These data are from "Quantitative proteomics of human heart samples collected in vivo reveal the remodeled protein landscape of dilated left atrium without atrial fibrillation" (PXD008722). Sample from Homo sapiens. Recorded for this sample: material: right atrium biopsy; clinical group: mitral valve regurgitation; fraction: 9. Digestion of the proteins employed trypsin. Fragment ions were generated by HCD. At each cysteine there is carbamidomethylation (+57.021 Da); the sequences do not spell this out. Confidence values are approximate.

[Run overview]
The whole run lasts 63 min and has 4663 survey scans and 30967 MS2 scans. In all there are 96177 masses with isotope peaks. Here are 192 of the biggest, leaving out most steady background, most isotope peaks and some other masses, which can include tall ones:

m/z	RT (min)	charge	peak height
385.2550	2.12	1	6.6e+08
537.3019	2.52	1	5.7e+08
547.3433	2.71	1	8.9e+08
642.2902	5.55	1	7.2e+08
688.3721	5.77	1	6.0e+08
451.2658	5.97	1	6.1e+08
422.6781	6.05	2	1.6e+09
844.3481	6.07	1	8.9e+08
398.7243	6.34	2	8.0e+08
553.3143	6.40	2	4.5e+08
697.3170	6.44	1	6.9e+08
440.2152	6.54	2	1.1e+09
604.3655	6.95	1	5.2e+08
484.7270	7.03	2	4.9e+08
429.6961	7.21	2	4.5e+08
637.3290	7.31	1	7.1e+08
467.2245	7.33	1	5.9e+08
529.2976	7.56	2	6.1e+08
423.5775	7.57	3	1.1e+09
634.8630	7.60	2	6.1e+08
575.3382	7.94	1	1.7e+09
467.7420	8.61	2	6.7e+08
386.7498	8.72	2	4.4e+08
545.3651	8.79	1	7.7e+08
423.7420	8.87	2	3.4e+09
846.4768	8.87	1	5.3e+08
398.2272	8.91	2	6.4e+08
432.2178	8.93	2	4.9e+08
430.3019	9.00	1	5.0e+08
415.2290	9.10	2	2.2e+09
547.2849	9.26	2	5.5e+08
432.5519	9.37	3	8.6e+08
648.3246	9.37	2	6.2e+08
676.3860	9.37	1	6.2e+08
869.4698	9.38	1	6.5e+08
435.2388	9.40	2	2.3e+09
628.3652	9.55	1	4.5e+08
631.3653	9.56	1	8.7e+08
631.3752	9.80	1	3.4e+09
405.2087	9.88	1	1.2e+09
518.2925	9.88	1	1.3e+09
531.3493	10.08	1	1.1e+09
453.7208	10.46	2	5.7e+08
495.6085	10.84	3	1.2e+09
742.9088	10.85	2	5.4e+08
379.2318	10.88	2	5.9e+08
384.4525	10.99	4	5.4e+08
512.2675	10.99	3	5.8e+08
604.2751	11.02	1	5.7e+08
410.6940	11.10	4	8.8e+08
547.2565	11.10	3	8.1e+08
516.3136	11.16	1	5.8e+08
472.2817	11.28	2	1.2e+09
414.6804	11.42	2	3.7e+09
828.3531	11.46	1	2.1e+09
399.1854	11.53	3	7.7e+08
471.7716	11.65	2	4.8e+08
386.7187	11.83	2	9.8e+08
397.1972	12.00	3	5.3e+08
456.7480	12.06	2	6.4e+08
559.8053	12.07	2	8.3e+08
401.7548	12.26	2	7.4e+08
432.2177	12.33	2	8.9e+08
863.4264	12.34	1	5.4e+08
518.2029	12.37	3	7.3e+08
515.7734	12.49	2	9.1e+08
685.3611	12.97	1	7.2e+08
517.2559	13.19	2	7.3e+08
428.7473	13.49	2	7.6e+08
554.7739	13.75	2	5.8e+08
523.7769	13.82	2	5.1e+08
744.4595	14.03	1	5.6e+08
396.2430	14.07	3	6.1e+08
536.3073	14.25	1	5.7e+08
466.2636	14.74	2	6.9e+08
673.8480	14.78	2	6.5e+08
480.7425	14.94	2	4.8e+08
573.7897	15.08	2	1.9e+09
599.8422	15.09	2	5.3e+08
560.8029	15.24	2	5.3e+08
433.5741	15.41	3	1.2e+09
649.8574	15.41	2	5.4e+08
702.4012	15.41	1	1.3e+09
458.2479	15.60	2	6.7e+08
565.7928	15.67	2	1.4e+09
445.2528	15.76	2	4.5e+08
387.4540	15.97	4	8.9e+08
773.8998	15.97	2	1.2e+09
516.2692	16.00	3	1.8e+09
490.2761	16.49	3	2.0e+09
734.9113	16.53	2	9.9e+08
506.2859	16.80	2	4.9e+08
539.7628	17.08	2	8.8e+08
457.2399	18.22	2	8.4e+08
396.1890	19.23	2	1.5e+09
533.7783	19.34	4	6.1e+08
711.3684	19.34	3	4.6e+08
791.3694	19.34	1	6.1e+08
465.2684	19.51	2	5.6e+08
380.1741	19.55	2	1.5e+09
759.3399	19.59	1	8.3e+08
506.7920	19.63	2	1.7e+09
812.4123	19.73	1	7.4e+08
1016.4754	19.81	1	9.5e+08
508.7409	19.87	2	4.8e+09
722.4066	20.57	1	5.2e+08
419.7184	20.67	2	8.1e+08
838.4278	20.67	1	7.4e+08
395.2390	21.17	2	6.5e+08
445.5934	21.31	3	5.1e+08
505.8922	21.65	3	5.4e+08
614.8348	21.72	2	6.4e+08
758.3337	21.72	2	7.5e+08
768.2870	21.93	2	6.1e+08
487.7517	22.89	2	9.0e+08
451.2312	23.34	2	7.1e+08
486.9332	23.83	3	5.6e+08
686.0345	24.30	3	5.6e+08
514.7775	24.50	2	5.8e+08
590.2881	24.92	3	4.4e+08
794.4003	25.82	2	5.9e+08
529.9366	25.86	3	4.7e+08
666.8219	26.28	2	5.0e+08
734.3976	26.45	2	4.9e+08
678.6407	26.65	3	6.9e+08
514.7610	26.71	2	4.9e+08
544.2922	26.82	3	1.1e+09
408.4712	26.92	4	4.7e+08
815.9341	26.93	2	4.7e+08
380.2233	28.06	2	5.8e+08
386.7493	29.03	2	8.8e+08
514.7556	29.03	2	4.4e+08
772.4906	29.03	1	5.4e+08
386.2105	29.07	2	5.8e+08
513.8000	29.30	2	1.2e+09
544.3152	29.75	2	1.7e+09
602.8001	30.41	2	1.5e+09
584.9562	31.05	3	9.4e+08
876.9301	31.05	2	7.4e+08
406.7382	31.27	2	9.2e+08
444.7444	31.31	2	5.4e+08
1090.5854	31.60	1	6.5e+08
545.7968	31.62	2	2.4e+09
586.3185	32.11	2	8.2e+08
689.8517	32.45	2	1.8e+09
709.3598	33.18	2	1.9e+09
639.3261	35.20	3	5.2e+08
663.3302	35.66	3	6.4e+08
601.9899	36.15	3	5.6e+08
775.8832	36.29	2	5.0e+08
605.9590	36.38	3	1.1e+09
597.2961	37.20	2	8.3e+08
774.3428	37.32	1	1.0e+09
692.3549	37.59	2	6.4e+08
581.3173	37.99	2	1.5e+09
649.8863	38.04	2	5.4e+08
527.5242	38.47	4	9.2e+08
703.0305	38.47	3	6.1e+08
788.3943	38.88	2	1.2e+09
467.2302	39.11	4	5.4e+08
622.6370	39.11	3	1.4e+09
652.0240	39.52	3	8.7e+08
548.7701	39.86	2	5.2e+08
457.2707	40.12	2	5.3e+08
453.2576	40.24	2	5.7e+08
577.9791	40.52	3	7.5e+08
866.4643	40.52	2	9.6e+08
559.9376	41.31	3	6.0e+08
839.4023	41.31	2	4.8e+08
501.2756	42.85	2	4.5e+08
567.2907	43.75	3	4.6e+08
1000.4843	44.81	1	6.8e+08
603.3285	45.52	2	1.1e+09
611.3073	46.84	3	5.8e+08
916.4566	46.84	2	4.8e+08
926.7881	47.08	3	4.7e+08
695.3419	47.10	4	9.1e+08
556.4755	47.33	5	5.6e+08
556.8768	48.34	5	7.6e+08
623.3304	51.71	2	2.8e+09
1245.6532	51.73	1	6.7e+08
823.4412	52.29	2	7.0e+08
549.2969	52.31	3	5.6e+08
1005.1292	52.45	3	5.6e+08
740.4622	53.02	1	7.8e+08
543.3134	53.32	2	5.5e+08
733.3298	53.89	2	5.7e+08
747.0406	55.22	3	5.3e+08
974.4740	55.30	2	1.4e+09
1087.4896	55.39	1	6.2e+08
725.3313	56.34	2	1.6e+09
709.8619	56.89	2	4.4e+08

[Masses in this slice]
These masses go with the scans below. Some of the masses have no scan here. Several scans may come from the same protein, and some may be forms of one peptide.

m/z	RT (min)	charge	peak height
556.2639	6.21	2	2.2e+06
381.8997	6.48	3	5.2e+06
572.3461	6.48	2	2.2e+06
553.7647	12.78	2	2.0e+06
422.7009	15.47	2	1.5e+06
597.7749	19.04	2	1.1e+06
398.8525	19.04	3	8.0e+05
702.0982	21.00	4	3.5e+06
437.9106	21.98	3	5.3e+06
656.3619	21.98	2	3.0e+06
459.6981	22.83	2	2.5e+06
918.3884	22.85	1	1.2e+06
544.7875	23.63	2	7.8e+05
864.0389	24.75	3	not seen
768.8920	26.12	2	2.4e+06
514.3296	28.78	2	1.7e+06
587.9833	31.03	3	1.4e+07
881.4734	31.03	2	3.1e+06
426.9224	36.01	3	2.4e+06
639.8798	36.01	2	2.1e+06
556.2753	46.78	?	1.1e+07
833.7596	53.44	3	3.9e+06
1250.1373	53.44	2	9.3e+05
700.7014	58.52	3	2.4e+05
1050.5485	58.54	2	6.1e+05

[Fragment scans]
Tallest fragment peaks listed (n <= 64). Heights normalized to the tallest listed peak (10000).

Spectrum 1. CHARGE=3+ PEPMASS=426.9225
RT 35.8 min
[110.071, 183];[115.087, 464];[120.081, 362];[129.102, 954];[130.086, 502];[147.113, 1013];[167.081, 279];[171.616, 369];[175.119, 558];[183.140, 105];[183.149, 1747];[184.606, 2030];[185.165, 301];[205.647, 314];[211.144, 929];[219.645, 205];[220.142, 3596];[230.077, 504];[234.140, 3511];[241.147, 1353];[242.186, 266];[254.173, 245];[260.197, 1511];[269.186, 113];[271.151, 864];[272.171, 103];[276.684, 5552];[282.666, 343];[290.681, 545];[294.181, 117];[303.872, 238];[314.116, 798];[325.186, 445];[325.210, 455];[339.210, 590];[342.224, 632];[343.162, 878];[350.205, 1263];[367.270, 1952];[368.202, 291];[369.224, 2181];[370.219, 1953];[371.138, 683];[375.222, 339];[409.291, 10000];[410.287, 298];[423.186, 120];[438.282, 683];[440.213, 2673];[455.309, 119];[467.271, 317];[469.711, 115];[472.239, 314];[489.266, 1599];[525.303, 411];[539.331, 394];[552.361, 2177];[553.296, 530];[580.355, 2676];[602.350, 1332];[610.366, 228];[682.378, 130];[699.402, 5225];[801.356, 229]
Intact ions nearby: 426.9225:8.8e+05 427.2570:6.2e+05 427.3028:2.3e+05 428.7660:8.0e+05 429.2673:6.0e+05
Fragment ions:
147.113 y1 +K
260.197 y2 +L
375.222 y3 +D
489.266 y4 +N
602.350 y5 +I
699.402 y6 +P
350.205 y6 2+
271.151 b3 +GGR
370.219 b4 +V
467.271 b5 +P
234.140 b5 2+
580.355 b6 +L
290.681 b6 2+
339.210 b7 2+ +P
129.102 y1-H2O
130.086 y1-NH3
242.186 y2-H2O
472.239 y4-NH3
682.378 y6-NH3
342.224 a4
552.361 a6
325.186 internal PIN
343.162 internal IND
440.213 internal PIND
553.296 internal PINDL
Leading candidate: GGRVPLPINDLK
Certainty: 99%
Protein: Epsilon-sarcoglycan (SGCE, O43556)

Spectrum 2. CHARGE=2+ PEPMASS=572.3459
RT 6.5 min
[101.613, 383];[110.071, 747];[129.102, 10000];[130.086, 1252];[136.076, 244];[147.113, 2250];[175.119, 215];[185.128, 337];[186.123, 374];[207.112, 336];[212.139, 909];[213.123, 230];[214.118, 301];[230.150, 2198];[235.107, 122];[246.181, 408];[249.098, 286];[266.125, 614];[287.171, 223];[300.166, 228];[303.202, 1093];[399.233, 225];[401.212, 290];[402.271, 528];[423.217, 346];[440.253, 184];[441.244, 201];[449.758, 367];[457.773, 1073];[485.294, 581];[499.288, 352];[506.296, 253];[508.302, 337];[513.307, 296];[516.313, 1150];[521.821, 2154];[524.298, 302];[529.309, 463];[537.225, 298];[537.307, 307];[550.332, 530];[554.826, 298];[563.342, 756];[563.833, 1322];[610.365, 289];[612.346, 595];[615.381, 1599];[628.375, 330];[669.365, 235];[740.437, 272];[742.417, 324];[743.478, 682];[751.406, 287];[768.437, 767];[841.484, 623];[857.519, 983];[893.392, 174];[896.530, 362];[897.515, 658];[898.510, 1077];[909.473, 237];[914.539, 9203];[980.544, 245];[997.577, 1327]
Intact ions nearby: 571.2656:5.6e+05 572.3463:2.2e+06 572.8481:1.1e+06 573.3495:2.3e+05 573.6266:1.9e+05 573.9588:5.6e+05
Fragment ions:
147.113 y1 +K
246.181 y2 +V
303.202 y3 +G
402.271 y4 +V
516.313 y5 +N
615.381 y6 +V
743.478 y7 +K
857.519 y8 +N
914.539 y9 +G
457.773 y9 2+
521.821 y10 2+ +K
230.150 b2 +TK
287.171 b3 +G
401.212 b4 +N
529.309 b5 +K
628.375 b6 +V
742.417 b7 +N
841.484 b8 +V
898.510 b9 +G
449.758 b9 2+
997.577 b10 +V
499.288 b10 2+
129.102 y1-H2O
130.086 y1-NH3
897.515 y9-NH3
513.307 y10-NH3 2+
212.139 b2-H2O
213.123 b2-NH3
610.365 b6-H2O
441.244 b9-NH3 2+
980.544 b10-NH3
563.342 p-H2O 2+
563.833 p-NH3 2+
186.123 internal KG
214.118 internal VN
300.166 internal KGN
399.233 internal GNKV
Leading candidate: TKGNKVNVGVK
Certainty: 99%
Protein: Calponin-1 (CNN1, P51911)

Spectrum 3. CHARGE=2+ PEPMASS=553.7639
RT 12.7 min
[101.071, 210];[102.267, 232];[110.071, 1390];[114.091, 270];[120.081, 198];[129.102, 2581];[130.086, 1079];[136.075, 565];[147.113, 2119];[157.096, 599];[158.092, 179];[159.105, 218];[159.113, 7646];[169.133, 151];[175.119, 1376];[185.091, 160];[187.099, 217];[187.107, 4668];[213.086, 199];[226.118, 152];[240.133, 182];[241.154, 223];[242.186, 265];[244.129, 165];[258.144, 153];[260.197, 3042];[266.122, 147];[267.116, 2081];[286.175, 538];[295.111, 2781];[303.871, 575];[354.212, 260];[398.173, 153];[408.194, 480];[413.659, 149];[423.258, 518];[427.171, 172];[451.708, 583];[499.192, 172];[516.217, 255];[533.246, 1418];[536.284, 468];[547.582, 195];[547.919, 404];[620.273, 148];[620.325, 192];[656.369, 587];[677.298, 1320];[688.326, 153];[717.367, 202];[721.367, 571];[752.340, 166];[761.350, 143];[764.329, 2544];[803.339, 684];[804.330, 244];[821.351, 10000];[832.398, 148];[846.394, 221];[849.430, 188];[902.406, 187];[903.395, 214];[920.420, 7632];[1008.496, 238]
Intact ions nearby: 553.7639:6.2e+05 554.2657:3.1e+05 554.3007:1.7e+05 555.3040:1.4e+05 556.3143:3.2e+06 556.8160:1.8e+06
Fragment ions:
147.113 y1 +K
821.351 y7
920.420 y8 +V
187.107 b2 +VS
286.175 b3 +V
129.102 y1-H2O
130.086 y1-NH3
258.144 y2-H2O
803.339 y7-H2O
804.330 y7-NH3
902.406 y8-H2O
903.395 y8-NH3
451.708 y8-H2O 2+
159.113 a2
Leading candidate: VSVESEEAEK
Certainty: 45%
Protein: Dynein axonemal intermediate chain 4 (DNAI4, Q5VTH9), if the peptide is right

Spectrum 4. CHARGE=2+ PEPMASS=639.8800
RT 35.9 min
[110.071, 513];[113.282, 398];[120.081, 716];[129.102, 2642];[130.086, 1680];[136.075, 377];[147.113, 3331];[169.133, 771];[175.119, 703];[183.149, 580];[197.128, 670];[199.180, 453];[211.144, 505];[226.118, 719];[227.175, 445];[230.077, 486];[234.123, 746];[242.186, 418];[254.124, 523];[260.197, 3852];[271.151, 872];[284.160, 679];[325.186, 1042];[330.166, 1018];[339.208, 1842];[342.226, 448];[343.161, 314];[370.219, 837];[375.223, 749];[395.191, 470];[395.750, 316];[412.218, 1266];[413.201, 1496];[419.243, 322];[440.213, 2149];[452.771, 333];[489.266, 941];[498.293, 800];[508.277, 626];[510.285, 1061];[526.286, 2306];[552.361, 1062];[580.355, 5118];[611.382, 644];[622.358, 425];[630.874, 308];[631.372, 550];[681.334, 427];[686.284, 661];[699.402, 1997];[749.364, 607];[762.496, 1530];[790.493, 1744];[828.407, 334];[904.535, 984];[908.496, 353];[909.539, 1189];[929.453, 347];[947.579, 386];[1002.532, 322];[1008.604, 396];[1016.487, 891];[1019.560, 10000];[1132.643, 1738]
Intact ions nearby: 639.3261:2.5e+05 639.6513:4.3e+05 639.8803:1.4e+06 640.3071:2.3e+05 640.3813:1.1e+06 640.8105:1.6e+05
The same neutral mass as scan 1, in a different charge state and at about the same time. Shared peaks include scan 1's b4, b6, b7 2+, y1, y2, y3, y4 and y6.
Fragment ions:
147.113 y1 +K
260.197 y2 +L
375.223 y3 +D
489.266 y4 +N
699.402 y6 +PI
909.539 y8 +PL
1008.604 y9 +V
271.151 b3 +GGR
370.219 b4 +V
580.355 b6 +PL
339.208 b7 2+ +P
790.493 b8 +I
395.750 b8 2+
904.535 b9 +N
452.771 b9 2+
1019.560 b10 +D
510.285 b10 2+
1132.643 b11 +L
129.102 y1-H2O
130.086 y1-NH3
242.186 y2-H2O
254.124 b3-NH3
1002.532 b10-NH3
342.226 a4
552.361 a6
762.496 a8
630.874 p-H2O 2+
631.372 p-NH3 2+
169.133 internal VP-CO
183.149 internal PL-CO
197.128 internal VP
211.144 internal PL
230.077 internal ND
325.186 internal PIN
343.161 internal IND
440.213 internal PIND
Leading candidate: GGRVPLPINDLK
Certainty: 99%
Protein: Epsilon-sarcoglycan (SGCE, O43556)

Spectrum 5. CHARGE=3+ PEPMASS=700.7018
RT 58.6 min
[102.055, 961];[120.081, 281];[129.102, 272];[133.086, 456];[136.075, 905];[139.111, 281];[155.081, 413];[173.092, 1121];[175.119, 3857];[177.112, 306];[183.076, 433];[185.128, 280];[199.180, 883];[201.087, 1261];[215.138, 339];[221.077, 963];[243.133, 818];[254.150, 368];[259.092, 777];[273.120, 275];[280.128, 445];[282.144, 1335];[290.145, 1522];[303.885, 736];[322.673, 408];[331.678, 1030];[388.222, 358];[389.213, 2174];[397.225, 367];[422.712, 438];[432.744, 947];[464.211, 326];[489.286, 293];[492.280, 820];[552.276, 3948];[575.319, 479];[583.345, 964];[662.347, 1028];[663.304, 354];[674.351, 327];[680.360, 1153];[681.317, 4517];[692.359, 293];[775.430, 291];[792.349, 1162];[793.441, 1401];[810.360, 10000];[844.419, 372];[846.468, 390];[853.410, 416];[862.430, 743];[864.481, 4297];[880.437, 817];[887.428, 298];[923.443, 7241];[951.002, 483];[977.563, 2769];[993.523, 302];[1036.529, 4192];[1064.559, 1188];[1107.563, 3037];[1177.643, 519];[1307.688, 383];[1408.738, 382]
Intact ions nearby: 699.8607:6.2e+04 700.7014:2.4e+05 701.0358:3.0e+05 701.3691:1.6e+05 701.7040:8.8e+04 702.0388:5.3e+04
Fragment ions:
175.119 y1 +R
290.145 y2 +D
389.213 y3 +V
552.276 y4 +Y
681.317 y5 +E
810.360 y6 +E
923.443 y7 +L
1036.529 y8 +L
1107.563 y9 +A
1307.688 y11 +SL
1408.738 y12 +T
201.087 b2 +EA
692.359 b7
880.437 b9 +TS
993.523 b10 +L
1064.559 b11 +A
1177.643 b12 +L
273.120 y2-NH3
663.304 y5-H2O
792.349 y6-H2O
183.076 b2-H2O
280.128 b3-H2O
464.211 b5-H2O
674.351 b7-H2O
862.430 b9-H2O
102.055 a1
173.092 a2
185.128 internal LA
215.138 internal LT
243.133 internal LE
259.092 internal EE
282.144 internal PPS
492.280 internal PPSPL
583.345 internal PLTSLA
136.075 imm. Y
Leading candidate: EAPPSPLTSLALLEEYVDR
Certainty: 99%
Protein: EMILIN-3 (EMILIN3, Q9NT22)

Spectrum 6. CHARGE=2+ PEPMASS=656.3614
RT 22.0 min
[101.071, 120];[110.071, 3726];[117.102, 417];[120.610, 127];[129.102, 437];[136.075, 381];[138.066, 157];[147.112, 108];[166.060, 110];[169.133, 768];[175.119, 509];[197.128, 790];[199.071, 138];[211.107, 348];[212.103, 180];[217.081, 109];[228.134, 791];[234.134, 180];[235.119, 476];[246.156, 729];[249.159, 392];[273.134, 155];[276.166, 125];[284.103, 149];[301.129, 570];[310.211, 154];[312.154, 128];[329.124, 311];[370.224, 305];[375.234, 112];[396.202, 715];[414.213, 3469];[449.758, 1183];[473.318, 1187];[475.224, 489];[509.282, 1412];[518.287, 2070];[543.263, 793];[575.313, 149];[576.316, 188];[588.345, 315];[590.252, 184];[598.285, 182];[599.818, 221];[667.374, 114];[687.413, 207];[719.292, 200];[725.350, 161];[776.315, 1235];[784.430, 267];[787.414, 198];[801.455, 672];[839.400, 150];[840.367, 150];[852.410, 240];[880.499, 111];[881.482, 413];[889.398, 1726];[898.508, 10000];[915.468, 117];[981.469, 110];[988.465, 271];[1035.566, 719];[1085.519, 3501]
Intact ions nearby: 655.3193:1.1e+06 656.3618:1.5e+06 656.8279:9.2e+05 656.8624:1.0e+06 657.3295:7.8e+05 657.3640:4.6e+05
Fragment ions:
175.119 y1 +R
473.318 y4 +KLG
588.345 y5 +D
687.413 y6 +V
801.455 y7 +N
898.508 y8 +P
449.758 y8 2+
1035.566 y9 +H
518.287 y9 2+
599.818 y10 2+ +Y
414.213 b3 +IYH
839.400 b7
784.430 y7-NH3
880.499 y8-H2O
881.482 y8-NH3
509.282 y9-H2O 2+
396.202 b3-H2O
249.159 a2
212.103 internal PN
235.119 internal HP
273.134 internal YH-CO
301.129 internal YH
667.374 internal PNVDKL
110.071 imm. H
136.075 imm. Y
Leading candidate: IYHPNVDKLGR
Certainty: 99%
Protein: Ubiquitin-conjugating enzyme E2 N (UBE2N, P61088)

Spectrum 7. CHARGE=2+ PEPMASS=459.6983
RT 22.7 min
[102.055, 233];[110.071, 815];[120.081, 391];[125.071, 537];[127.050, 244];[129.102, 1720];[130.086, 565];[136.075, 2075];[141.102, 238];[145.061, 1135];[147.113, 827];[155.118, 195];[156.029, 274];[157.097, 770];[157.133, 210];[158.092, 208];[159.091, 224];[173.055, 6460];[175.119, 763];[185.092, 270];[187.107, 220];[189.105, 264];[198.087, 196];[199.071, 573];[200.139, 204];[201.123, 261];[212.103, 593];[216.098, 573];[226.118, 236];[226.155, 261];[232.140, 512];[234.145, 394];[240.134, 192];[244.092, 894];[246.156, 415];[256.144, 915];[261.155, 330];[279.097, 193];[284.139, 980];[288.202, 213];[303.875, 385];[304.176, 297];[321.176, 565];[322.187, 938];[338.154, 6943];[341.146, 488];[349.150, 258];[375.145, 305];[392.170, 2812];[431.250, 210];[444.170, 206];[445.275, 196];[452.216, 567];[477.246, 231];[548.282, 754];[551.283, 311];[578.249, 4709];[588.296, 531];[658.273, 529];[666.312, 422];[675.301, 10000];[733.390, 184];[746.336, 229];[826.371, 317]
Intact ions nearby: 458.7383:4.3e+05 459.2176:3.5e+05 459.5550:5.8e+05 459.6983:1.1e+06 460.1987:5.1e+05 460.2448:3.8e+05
Fragment ions:
175.119 y1 +R
232.140 y2 +G
392.170 y3 +C
578.249 y4 +W
675.301 y5 +P
338.154 y5 2+
746.336 y6 +A
173.055 b2 +DG
244.092 b3 +A
341.146 b4 +P
158.092 y1-NH3
375.145 y3-NH3
658.273 y5-NH3
145.061 a2
216.098 a3
226.118 internal GAP
256.144 internal PW-CO
284.139 internal PW
444.170 internal PWC
159.091 imm. W
Leading candidate: DGAPWCGR
Certainty: 99%
Protein: LIM and cysteine-rich domains protein 1 (LMCD1, Q9NZU5)

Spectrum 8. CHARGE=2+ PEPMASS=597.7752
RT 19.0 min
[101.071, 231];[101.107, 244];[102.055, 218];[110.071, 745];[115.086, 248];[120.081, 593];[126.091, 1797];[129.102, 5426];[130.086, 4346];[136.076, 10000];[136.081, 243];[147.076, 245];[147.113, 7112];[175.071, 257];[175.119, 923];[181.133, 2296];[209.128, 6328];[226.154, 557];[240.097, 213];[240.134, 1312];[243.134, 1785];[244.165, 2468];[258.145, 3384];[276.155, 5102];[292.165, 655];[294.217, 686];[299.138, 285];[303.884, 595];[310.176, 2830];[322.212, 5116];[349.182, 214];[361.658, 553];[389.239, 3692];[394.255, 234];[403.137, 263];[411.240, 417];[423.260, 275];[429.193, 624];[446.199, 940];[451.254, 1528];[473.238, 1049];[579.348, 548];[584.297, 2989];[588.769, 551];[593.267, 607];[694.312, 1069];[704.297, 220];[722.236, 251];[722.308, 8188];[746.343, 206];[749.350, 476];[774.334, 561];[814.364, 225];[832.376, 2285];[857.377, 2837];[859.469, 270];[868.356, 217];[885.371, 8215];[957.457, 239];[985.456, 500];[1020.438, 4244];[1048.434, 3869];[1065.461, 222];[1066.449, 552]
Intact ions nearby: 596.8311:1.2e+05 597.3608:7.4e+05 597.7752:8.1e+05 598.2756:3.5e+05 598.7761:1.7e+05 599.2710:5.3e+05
Fragment ions:
147.113 y1 +K
310.176 y2 +Y
473.238 y3 +Y
749.350 y5 +FE
175.071 b2 +SS
446.199 b4 +RD
593.267 b5 +F
722.308 b6 +E
361.658 b6 2+
885.371 b7 +Y
1048.434 b8 +Y
129.102 y1-H2O
130.086 y1-NH3
292.165 y2-H2O
704.297 b6-H2O
147.076 a2
694.312 a6
857.377 a7
1020.438 a8
588.769 p-H2O 2+
101.107 imm. K
102.055 imm. E
120.081 imm. F
136.076 imm. Y
Leading candidate: SSRDFEYYK
Certainty: 99%
Protein: Choline transporter-like protein 2 (SLC44A2, Q8IWA5)

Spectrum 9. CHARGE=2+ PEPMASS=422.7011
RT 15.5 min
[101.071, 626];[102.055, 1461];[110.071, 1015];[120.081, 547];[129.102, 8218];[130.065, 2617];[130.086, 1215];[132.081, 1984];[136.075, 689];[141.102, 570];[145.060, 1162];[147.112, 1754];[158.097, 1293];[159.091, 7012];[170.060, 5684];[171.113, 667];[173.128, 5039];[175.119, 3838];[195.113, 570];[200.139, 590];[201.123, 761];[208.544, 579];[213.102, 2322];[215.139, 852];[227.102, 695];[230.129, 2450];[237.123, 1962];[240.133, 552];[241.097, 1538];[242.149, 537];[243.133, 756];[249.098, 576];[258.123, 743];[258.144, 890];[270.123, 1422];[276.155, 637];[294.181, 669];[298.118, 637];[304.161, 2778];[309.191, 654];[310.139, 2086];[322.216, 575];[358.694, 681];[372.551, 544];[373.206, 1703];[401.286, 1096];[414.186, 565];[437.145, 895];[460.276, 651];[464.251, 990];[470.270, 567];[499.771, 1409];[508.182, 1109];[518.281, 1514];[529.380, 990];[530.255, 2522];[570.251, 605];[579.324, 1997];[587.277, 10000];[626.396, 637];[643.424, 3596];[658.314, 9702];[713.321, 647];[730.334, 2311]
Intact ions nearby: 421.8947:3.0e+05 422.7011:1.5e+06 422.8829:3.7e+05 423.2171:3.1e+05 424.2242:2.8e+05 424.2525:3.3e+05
Fragment ions:
175.119 y1 +R
304.161 y2 +E
530.255 y4 +PE
587.277 y5 +G
658.314 y6 +A
258.123 b2 +WA
570.251 y5-NH3
230.129 a2
414.186 p-NH3 2+
102.055 imm. E
159.091 imm. W
Leading candidate: WAGPEER
Certainty: 99%
Protein: GTPase IMAP family member 1 (GIMAP1, Q8WWP7)

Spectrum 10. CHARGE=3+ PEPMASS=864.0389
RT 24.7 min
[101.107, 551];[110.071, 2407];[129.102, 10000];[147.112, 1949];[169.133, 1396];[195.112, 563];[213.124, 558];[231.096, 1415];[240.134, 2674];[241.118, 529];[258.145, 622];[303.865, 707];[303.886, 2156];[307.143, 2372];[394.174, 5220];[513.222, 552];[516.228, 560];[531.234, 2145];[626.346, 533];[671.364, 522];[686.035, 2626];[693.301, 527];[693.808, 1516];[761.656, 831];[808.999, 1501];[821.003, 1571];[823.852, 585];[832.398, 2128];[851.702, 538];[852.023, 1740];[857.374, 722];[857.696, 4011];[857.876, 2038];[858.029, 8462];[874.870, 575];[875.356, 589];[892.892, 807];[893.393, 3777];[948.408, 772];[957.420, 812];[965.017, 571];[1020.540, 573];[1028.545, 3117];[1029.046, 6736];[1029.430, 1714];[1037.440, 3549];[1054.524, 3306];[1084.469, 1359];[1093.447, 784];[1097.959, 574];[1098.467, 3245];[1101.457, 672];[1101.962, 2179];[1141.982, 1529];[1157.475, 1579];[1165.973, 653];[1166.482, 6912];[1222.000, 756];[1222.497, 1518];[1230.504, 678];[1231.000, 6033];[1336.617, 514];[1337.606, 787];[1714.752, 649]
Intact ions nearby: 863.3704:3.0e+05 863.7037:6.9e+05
Fragment ions:
147.112 y1 +K
307.143 y2 +C
394.174 y3 +S
531.234 y4 +H
1098.467 y8
693.301 y10 2+ +MR
857.374 y14 2+
892.892 y15 2+ +A
1101.457 y18 2+ +ECQ
1165.973 y19 2+ +E
1230.504 y20 2+ +E
258.145 b2 +KE
516.228 b4 +EE
875.356 b7 +CQA
1029.430 b17 2+
1097.959 b18 2+ +H
129.102 y1-H2O
513.222 y4-H2O
948.408 y16-NH3 2+
1157.475 y19-NH3 2+
1222.000 y20-NH3 2+
240.134 b2-H2O
241.118 b2-NH3
101.107 a1
857.696 p-NH3 3+
110.071 imm. H
693.808 y10 2+ M+1
857.876 y14 2+ M+1
858.029 p-NH3 3+ M+1
893.393 y15 2+ M+1
1101.962 y18 2+ M+1
1166.482 y19 2+ M+1
1222.497 y20-NH3 2+ M+1
1231.000 y20 2+ M+1
Leading candidate: KEEECQAGAAEMREQFYHSCK picked at isotope +2
Certainty: 98%
Protein: CDK5 regulatory subunit-associated protein 3 (CDK5RAP3, Q96JB5)

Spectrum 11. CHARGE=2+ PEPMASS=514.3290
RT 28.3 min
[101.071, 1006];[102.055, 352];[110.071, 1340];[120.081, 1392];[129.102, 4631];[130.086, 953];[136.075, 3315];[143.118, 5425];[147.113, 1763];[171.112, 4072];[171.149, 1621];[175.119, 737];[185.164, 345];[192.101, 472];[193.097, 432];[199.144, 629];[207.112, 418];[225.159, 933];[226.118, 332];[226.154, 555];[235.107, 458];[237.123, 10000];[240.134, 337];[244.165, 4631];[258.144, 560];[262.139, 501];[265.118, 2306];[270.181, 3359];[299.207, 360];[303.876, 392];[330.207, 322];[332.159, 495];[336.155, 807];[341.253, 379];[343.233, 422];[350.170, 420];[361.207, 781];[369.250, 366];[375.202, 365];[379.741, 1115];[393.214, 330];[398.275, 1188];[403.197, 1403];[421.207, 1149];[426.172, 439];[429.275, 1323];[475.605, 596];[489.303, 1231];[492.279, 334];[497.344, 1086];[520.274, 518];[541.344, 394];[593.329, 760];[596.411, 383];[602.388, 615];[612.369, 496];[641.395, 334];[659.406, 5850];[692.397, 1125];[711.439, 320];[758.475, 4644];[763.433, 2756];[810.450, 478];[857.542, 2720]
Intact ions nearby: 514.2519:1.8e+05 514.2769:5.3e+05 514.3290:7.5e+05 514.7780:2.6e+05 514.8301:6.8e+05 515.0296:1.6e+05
Fragment ions:
147.113 y1 +K
262.139 y2 +D
361.207 y3 +V
489.303 y4 +K
602.388 y5 +I
659.406 y6 +G
330.207 y6 2+
758.475 y7 +V
379.741 y7 2+
857.542 y8 +V
429.275 y8 2+
171.112 b2 +GI
270.181 b3 +V
369.250 b4 +V
129.102 y1-H2O
130.086 y1-NH3
641.395 y6-H2O
143.118 a2
341.253 a4
299.207 internal GIK
398.275 internal VGIK
Leading candidate: GIVVGIKVDK
Certainty: 99%
Protein: Fructose-bisphosphate aldolase C (ALDOC, P09972)

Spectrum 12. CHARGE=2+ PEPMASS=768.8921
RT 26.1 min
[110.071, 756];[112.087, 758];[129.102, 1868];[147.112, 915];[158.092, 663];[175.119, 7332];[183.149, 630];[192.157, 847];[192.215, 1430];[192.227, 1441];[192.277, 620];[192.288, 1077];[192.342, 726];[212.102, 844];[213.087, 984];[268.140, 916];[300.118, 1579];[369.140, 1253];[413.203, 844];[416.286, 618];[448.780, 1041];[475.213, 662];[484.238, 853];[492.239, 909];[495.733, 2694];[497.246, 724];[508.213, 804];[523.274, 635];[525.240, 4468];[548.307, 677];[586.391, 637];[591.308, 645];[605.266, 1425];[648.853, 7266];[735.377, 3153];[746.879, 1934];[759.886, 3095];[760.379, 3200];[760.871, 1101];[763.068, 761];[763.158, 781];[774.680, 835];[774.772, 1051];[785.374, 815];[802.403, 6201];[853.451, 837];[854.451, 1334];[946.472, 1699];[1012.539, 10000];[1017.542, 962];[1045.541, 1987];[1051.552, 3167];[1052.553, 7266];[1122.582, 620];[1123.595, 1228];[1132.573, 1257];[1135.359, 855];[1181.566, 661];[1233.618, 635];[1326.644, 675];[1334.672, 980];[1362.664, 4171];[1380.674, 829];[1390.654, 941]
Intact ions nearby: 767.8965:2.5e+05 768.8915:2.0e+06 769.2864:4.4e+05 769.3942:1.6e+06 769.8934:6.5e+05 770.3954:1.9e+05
Fragment ions:
175.119 y1 +R
492.239 y4 +STE
591.308 y5 +V
802.403 y7 +PN
1012.539 y9 +PL
648.853 y11 2+ +QR
369.140 b3 +(-17.03)-QEQ
525.240 b4 +R
735.377 b6 +PL
946.472 b8 +PN
1045.541 b9 +V
523.274 b9 2+
1132.573 b10 +S
1233.618 b11 +T
1362.664 b12 +E
158.092 y1-NH3
475.213 y4-NH3
785.374 y7-NH3
508.213 b4-NH3
605.266 b5-NH3
213.087 a2
497.246 a4
1017.542 a9
1334.672 a12
759.886 p-H2O 2+
760.379 p-NH3 2+
212.102 internal PN
112.087 imm. R-NH3
Leading candidate: (-17.03)-QEQRPLPNVSTER
Certainty: 99%
Protein: Uncharacterized protein C1orf198 (C1orf198, Q9H425)

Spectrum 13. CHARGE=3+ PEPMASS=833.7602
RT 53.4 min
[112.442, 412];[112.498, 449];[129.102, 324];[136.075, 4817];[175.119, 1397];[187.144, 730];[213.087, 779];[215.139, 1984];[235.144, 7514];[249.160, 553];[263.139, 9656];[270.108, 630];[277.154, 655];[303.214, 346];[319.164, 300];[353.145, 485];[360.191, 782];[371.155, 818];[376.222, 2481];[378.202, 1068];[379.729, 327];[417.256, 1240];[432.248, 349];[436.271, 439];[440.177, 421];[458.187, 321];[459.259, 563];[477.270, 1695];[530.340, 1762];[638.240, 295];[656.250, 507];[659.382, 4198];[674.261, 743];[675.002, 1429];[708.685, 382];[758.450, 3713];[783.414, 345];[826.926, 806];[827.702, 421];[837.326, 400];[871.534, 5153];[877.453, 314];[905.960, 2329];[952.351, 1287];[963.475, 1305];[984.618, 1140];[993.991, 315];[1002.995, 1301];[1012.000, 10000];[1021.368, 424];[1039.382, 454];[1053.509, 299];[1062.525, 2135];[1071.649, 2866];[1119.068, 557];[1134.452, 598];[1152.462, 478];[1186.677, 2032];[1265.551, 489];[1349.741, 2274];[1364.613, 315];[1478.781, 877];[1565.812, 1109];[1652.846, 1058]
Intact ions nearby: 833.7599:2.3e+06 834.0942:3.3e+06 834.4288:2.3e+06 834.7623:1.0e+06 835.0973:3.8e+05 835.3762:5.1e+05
Fragment ions:
175.119 y1 +R
303.214 y2 +K
417.256 y3 +N
530.340 y4 +I
659.382 y5 +E
758.450 y6 +V
379.729 y6 2+
871.534 y7 +L
436.271 y7 2+
984.618 y8 +I
1071.649 y9 +S
1186.677 y10 +D
1349.741 y11 +Y
1478.781 y12 +E
1565.812 y13 +S
783.414 y13 2+
1652.846 y14 +S
826.926 y14 2+
877.453 y15 2+ +T
905.960 y16 2+ +G
963.475 y17 2+ +D
1012.000 y18 2+ +P
1062.525 y19 2+ +T
708.685 y19 3+
1119.068 y20 2+ +L
263.139 b2 +VY
376.222 b3 +L
477.270 b4 +T
1002.995 y18-H2O 2+
1053.509 y19-H2O 2+
459.259 b4-H2O
235.144 a2
187.144 internal LT-CO
213.087 internal PD
215.139 internal LT
249.160 internal YL-CO
270.108 internal PDG
277.154 internal YL
360.191 internal YLT-H2O
371.155 internal TPDG
378.202 internal YLT
458.187 internal PDGTS
136.075 imm. Y
Leading candidate: VYLTPDGTSSEYDSILVEINKR
Certainty: 99%
Protein: Plexin-B2 (PLXNB2, O15031)

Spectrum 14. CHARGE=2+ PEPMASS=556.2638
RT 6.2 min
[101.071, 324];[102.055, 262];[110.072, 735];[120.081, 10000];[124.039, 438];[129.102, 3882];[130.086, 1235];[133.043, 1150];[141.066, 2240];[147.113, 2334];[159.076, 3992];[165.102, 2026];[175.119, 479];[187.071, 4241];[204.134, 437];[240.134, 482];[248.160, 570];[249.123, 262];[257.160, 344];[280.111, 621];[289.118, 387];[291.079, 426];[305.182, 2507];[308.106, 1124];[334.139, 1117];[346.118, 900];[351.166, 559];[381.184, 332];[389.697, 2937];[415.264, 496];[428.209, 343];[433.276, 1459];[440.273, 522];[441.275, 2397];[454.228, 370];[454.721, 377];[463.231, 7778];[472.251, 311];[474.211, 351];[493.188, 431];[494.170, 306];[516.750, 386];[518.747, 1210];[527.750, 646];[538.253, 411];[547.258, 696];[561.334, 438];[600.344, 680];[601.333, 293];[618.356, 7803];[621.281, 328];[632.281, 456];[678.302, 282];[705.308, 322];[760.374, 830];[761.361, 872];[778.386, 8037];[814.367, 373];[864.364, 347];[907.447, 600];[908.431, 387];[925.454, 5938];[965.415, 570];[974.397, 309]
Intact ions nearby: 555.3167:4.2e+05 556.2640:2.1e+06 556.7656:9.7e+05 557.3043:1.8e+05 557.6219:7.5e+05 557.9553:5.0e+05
Fragment ions:
147.113 y1 +K
248.160 y2 +T
305.182 y3 +G
433.276 y4 +K
561.334 y5 +Q
618.356 y6 +G
778.386 y7 +C
389.697 y7 2+
925.454 y8 +F
463.231 y8 2+
527.750 y9 2+ +E
187.071 b2 +GE
334.139 b3 +F
494.170 b4 +C
864.364 b8
965.415 b9 +T
129.102 y1-H2O
130.086 y1-NH3
415.264 y4-H2O
600.344 y6-H2O
601.333 y6-NH3
760.374 y7-H2O
761.361 y7-NH3
381.184 y7-NH3 2+
907.447 y8-H2O
908.431 y8-NH3
454.228 y8-H2O 2+
454.721 y8-NH3 2+
518.747 y9-H2O 2+
159.076 a2
547.258 p-H2O 2+
257.160 internal QK
280.111 internal FC-CO
308.106 internal FC
346.118 internal CGQ
474.211 internal CGQK
493.188 internal FCGQ
101.071 imm. Q
102.055 imm. E
120.081 imm. F
133.043 imm. C(cam)
Leading candidate: GEFCGQKGTK
Certainty: 99%
Protein: Choline transporter-like protein 2 (SLC44A2, Q8IWA5)

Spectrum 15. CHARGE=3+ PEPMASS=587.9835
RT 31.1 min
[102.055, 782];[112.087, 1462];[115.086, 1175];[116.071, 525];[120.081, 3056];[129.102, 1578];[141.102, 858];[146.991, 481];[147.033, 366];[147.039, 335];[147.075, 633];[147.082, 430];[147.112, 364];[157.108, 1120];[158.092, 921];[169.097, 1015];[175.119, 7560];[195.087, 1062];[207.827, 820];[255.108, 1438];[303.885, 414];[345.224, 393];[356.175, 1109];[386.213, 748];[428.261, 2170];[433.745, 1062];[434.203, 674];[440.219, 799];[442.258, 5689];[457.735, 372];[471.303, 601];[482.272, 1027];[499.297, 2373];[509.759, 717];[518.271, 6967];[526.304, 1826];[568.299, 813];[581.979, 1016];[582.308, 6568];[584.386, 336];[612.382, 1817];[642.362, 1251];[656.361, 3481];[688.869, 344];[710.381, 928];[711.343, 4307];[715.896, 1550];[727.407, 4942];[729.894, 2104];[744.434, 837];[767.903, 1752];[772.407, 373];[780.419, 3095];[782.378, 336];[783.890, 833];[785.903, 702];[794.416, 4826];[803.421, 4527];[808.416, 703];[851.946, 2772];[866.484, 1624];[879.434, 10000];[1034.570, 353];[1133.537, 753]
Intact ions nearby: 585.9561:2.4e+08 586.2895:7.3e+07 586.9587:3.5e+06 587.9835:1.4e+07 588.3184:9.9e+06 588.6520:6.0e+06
Fragment ions:
175.119 y1 +R
711.343 y5
356.175 y5 2+
782.378 y6 +A
879.434 y7 +P
440.219 y7 2+
518.271 y8 2+ +R
688.869 y11 2+ +LID
767.903 y13 2+ +SA
803.421 y14 2+ +A
158.092 b3 2+ +RAS
386.213 b4 +A
499.297 b5 +L
612.382 b6 +I
727.407 b7 +D
442.258 b8 2+ +R
526.304 b10 2+ +PA
656.361 b12 2+ +PY
729.894 b13 2+ +F
794.416 b14 2+ +E
157.108 y1-H2O
434.203 y3-NH3
509.759 y8-NH3 2+
1133.537 y9-NH3
482.272 b5-NH3
710.381 b7-NH3
866.484 b8-NH3
433.745 b8-NH3 2+
1034.570 b10-NH3
785.903 b14-NH3 2+
471.303 a5
584.386 a6
581.979 p-H2O 3+
582.308 p-NH3 3+
141.102 internal PA-CO
169.097 internal PA
102.055 imm. E
112.087 imm. R-NH3
120.081 imm. F
Leading candidate: RASALIDRPAPYFER
Certainty: 99%
Protein: Band 4.1-like protein 3 (EPB41L3, Q9Y2J2)

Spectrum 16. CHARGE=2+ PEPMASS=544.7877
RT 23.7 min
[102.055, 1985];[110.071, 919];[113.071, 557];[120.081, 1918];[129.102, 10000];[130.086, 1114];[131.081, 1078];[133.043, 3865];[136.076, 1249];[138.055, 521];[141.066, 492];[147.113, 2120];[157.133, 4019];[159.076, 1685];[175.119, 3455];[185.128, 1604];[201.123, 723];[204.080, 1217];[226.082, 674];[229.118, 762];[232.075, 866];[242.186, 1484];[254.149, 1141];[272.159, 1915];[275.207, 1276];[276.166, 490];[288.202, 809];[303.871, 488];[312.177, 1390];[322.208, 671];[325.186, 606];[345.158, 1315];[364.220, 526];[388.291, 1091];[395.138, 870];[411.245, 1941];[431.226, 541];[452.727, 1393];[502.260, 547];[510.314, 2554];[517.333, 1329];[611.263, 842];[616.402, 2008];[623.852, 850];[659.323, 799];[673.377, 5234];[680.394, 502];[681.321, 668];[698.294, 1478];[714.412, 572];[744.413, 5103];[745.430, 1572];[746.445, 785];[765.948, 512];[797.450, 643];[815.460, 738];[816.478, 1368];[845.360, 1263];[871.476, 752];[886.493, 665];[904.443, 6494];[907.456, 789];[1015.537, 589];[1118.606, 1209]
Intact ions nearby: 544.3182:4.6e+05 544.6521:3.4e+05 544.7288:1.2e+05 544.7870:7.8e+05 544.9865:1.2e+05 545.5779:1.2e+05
Fragment ions:
175.119 y1 +R
312.177 y2 +H
411.245 y3 +V
510.314 y4 +V
673.377 y5 +Y
744.413 y6 +A
904.443 y7 +C
452.727 y7 2+
185.128 b2 +AL
345.158 b3 +C
157.133 a2
395.138 internal CAY
110.071 imm. H
133.043 imm. C(cam)
136.076 imm. Y
Leading candidate: ALCAYVVHR
Certainty: 99%
Protein: EMILIN-3 (EMILIN3, Q9NT22)
Likely also present: TGLIKGSGTAEVELKK [z=3] - y1 147.113, b2 159.076, b3 272.159, y2 275.207, y3 388.291, y4 517.333, y5 616.402, b8 714.412, b9 815.460, y7 816.478, b10 886.493, b11 1015.537, y11 1118.606

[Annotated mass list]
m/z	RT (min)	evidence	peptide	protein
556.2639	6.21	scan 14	GEFCGQKGTK	SLC44A2
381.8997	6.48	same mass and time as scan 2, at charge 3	TKGNKVNVGVK	CNN1
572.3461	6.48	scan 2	TKGNKVNVGVK	CNN1
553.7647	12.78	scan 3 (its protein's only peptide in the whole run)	VSVESEEAEK (only a guess)	DNAI4, if the peptide is right (rests on one peptide)
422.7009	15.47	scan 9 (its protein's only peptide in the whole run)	WAGPEER	GIMAP1 (rests on one peptide)
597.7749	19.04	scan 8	SSRDFEYYK	SLC44A2
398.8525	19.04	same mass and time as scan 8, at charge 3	SSRDFEYYK	SLC44A2
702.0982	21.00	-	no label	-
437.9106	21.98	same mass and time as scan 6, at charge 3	IYHPNVDKLGR	UBE2N
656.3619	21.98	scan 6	IYHPNVDKLGR	UBE2N
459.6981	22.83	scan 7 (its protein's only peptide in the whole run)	DGAPWCGR	LMCD1 (rests on one peptide)
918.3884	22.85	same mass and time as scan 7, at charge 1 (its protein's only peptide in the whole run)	DGAPWCGR	LMCD1 (rests on one peptide)
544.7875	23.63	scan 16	ALCAYVVHR	EMILIN3
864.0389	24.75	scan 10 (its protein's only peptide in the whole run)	KEEECQAGAAEMREQFYHSCK picked at isotope +2	CDK5RAP3 (rests on one peptide)
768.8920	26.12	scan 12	(-17.03)-QEQRPLPNVSTER	C1orf198
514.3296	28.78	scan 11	GIVVGIKVDK	ALDOC
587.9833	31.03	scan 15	RASALIDRPAPYFER	EPB41L3
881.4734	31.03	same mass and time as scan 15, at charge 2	RASALIDRPAPYFER	EPB41L3
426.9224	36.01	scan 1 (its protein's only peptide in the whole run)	GGRVPLPINDLK	SGCE (rests on one peptide)
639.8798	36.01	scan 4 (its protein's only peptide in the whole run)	GGRVPLPINDLK	SGCE (rests on one peptide)
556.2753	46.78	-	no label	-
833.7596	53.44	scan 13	VYLTPDGTSSEYDSILVEINKR	PLXNB2
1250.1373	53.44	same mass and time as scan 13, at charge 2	VYLTPDGTSSEYDSILVEINKR	PLXNB2
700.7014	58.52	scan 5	EAPPSPLTSLALLEEYVDR	EMILIN3
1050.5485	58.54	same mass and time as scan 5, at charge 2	EAPPSPLTSLALLEEYVDR	EMILIN3

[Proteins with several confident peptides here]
- Scans 5 and 16: 2 peptides of EMILIN-3 (EMILIN3, Q9NT22). These scans cover residues 57-65 and 288-306 of its 766 residues.
- Scans 8 and 14: 2 peptides of Choline transporter-like protein 2 (SLC44A2, Q8IWA5). These scans cover residues 71-80 and 128-136 of its 706 residues.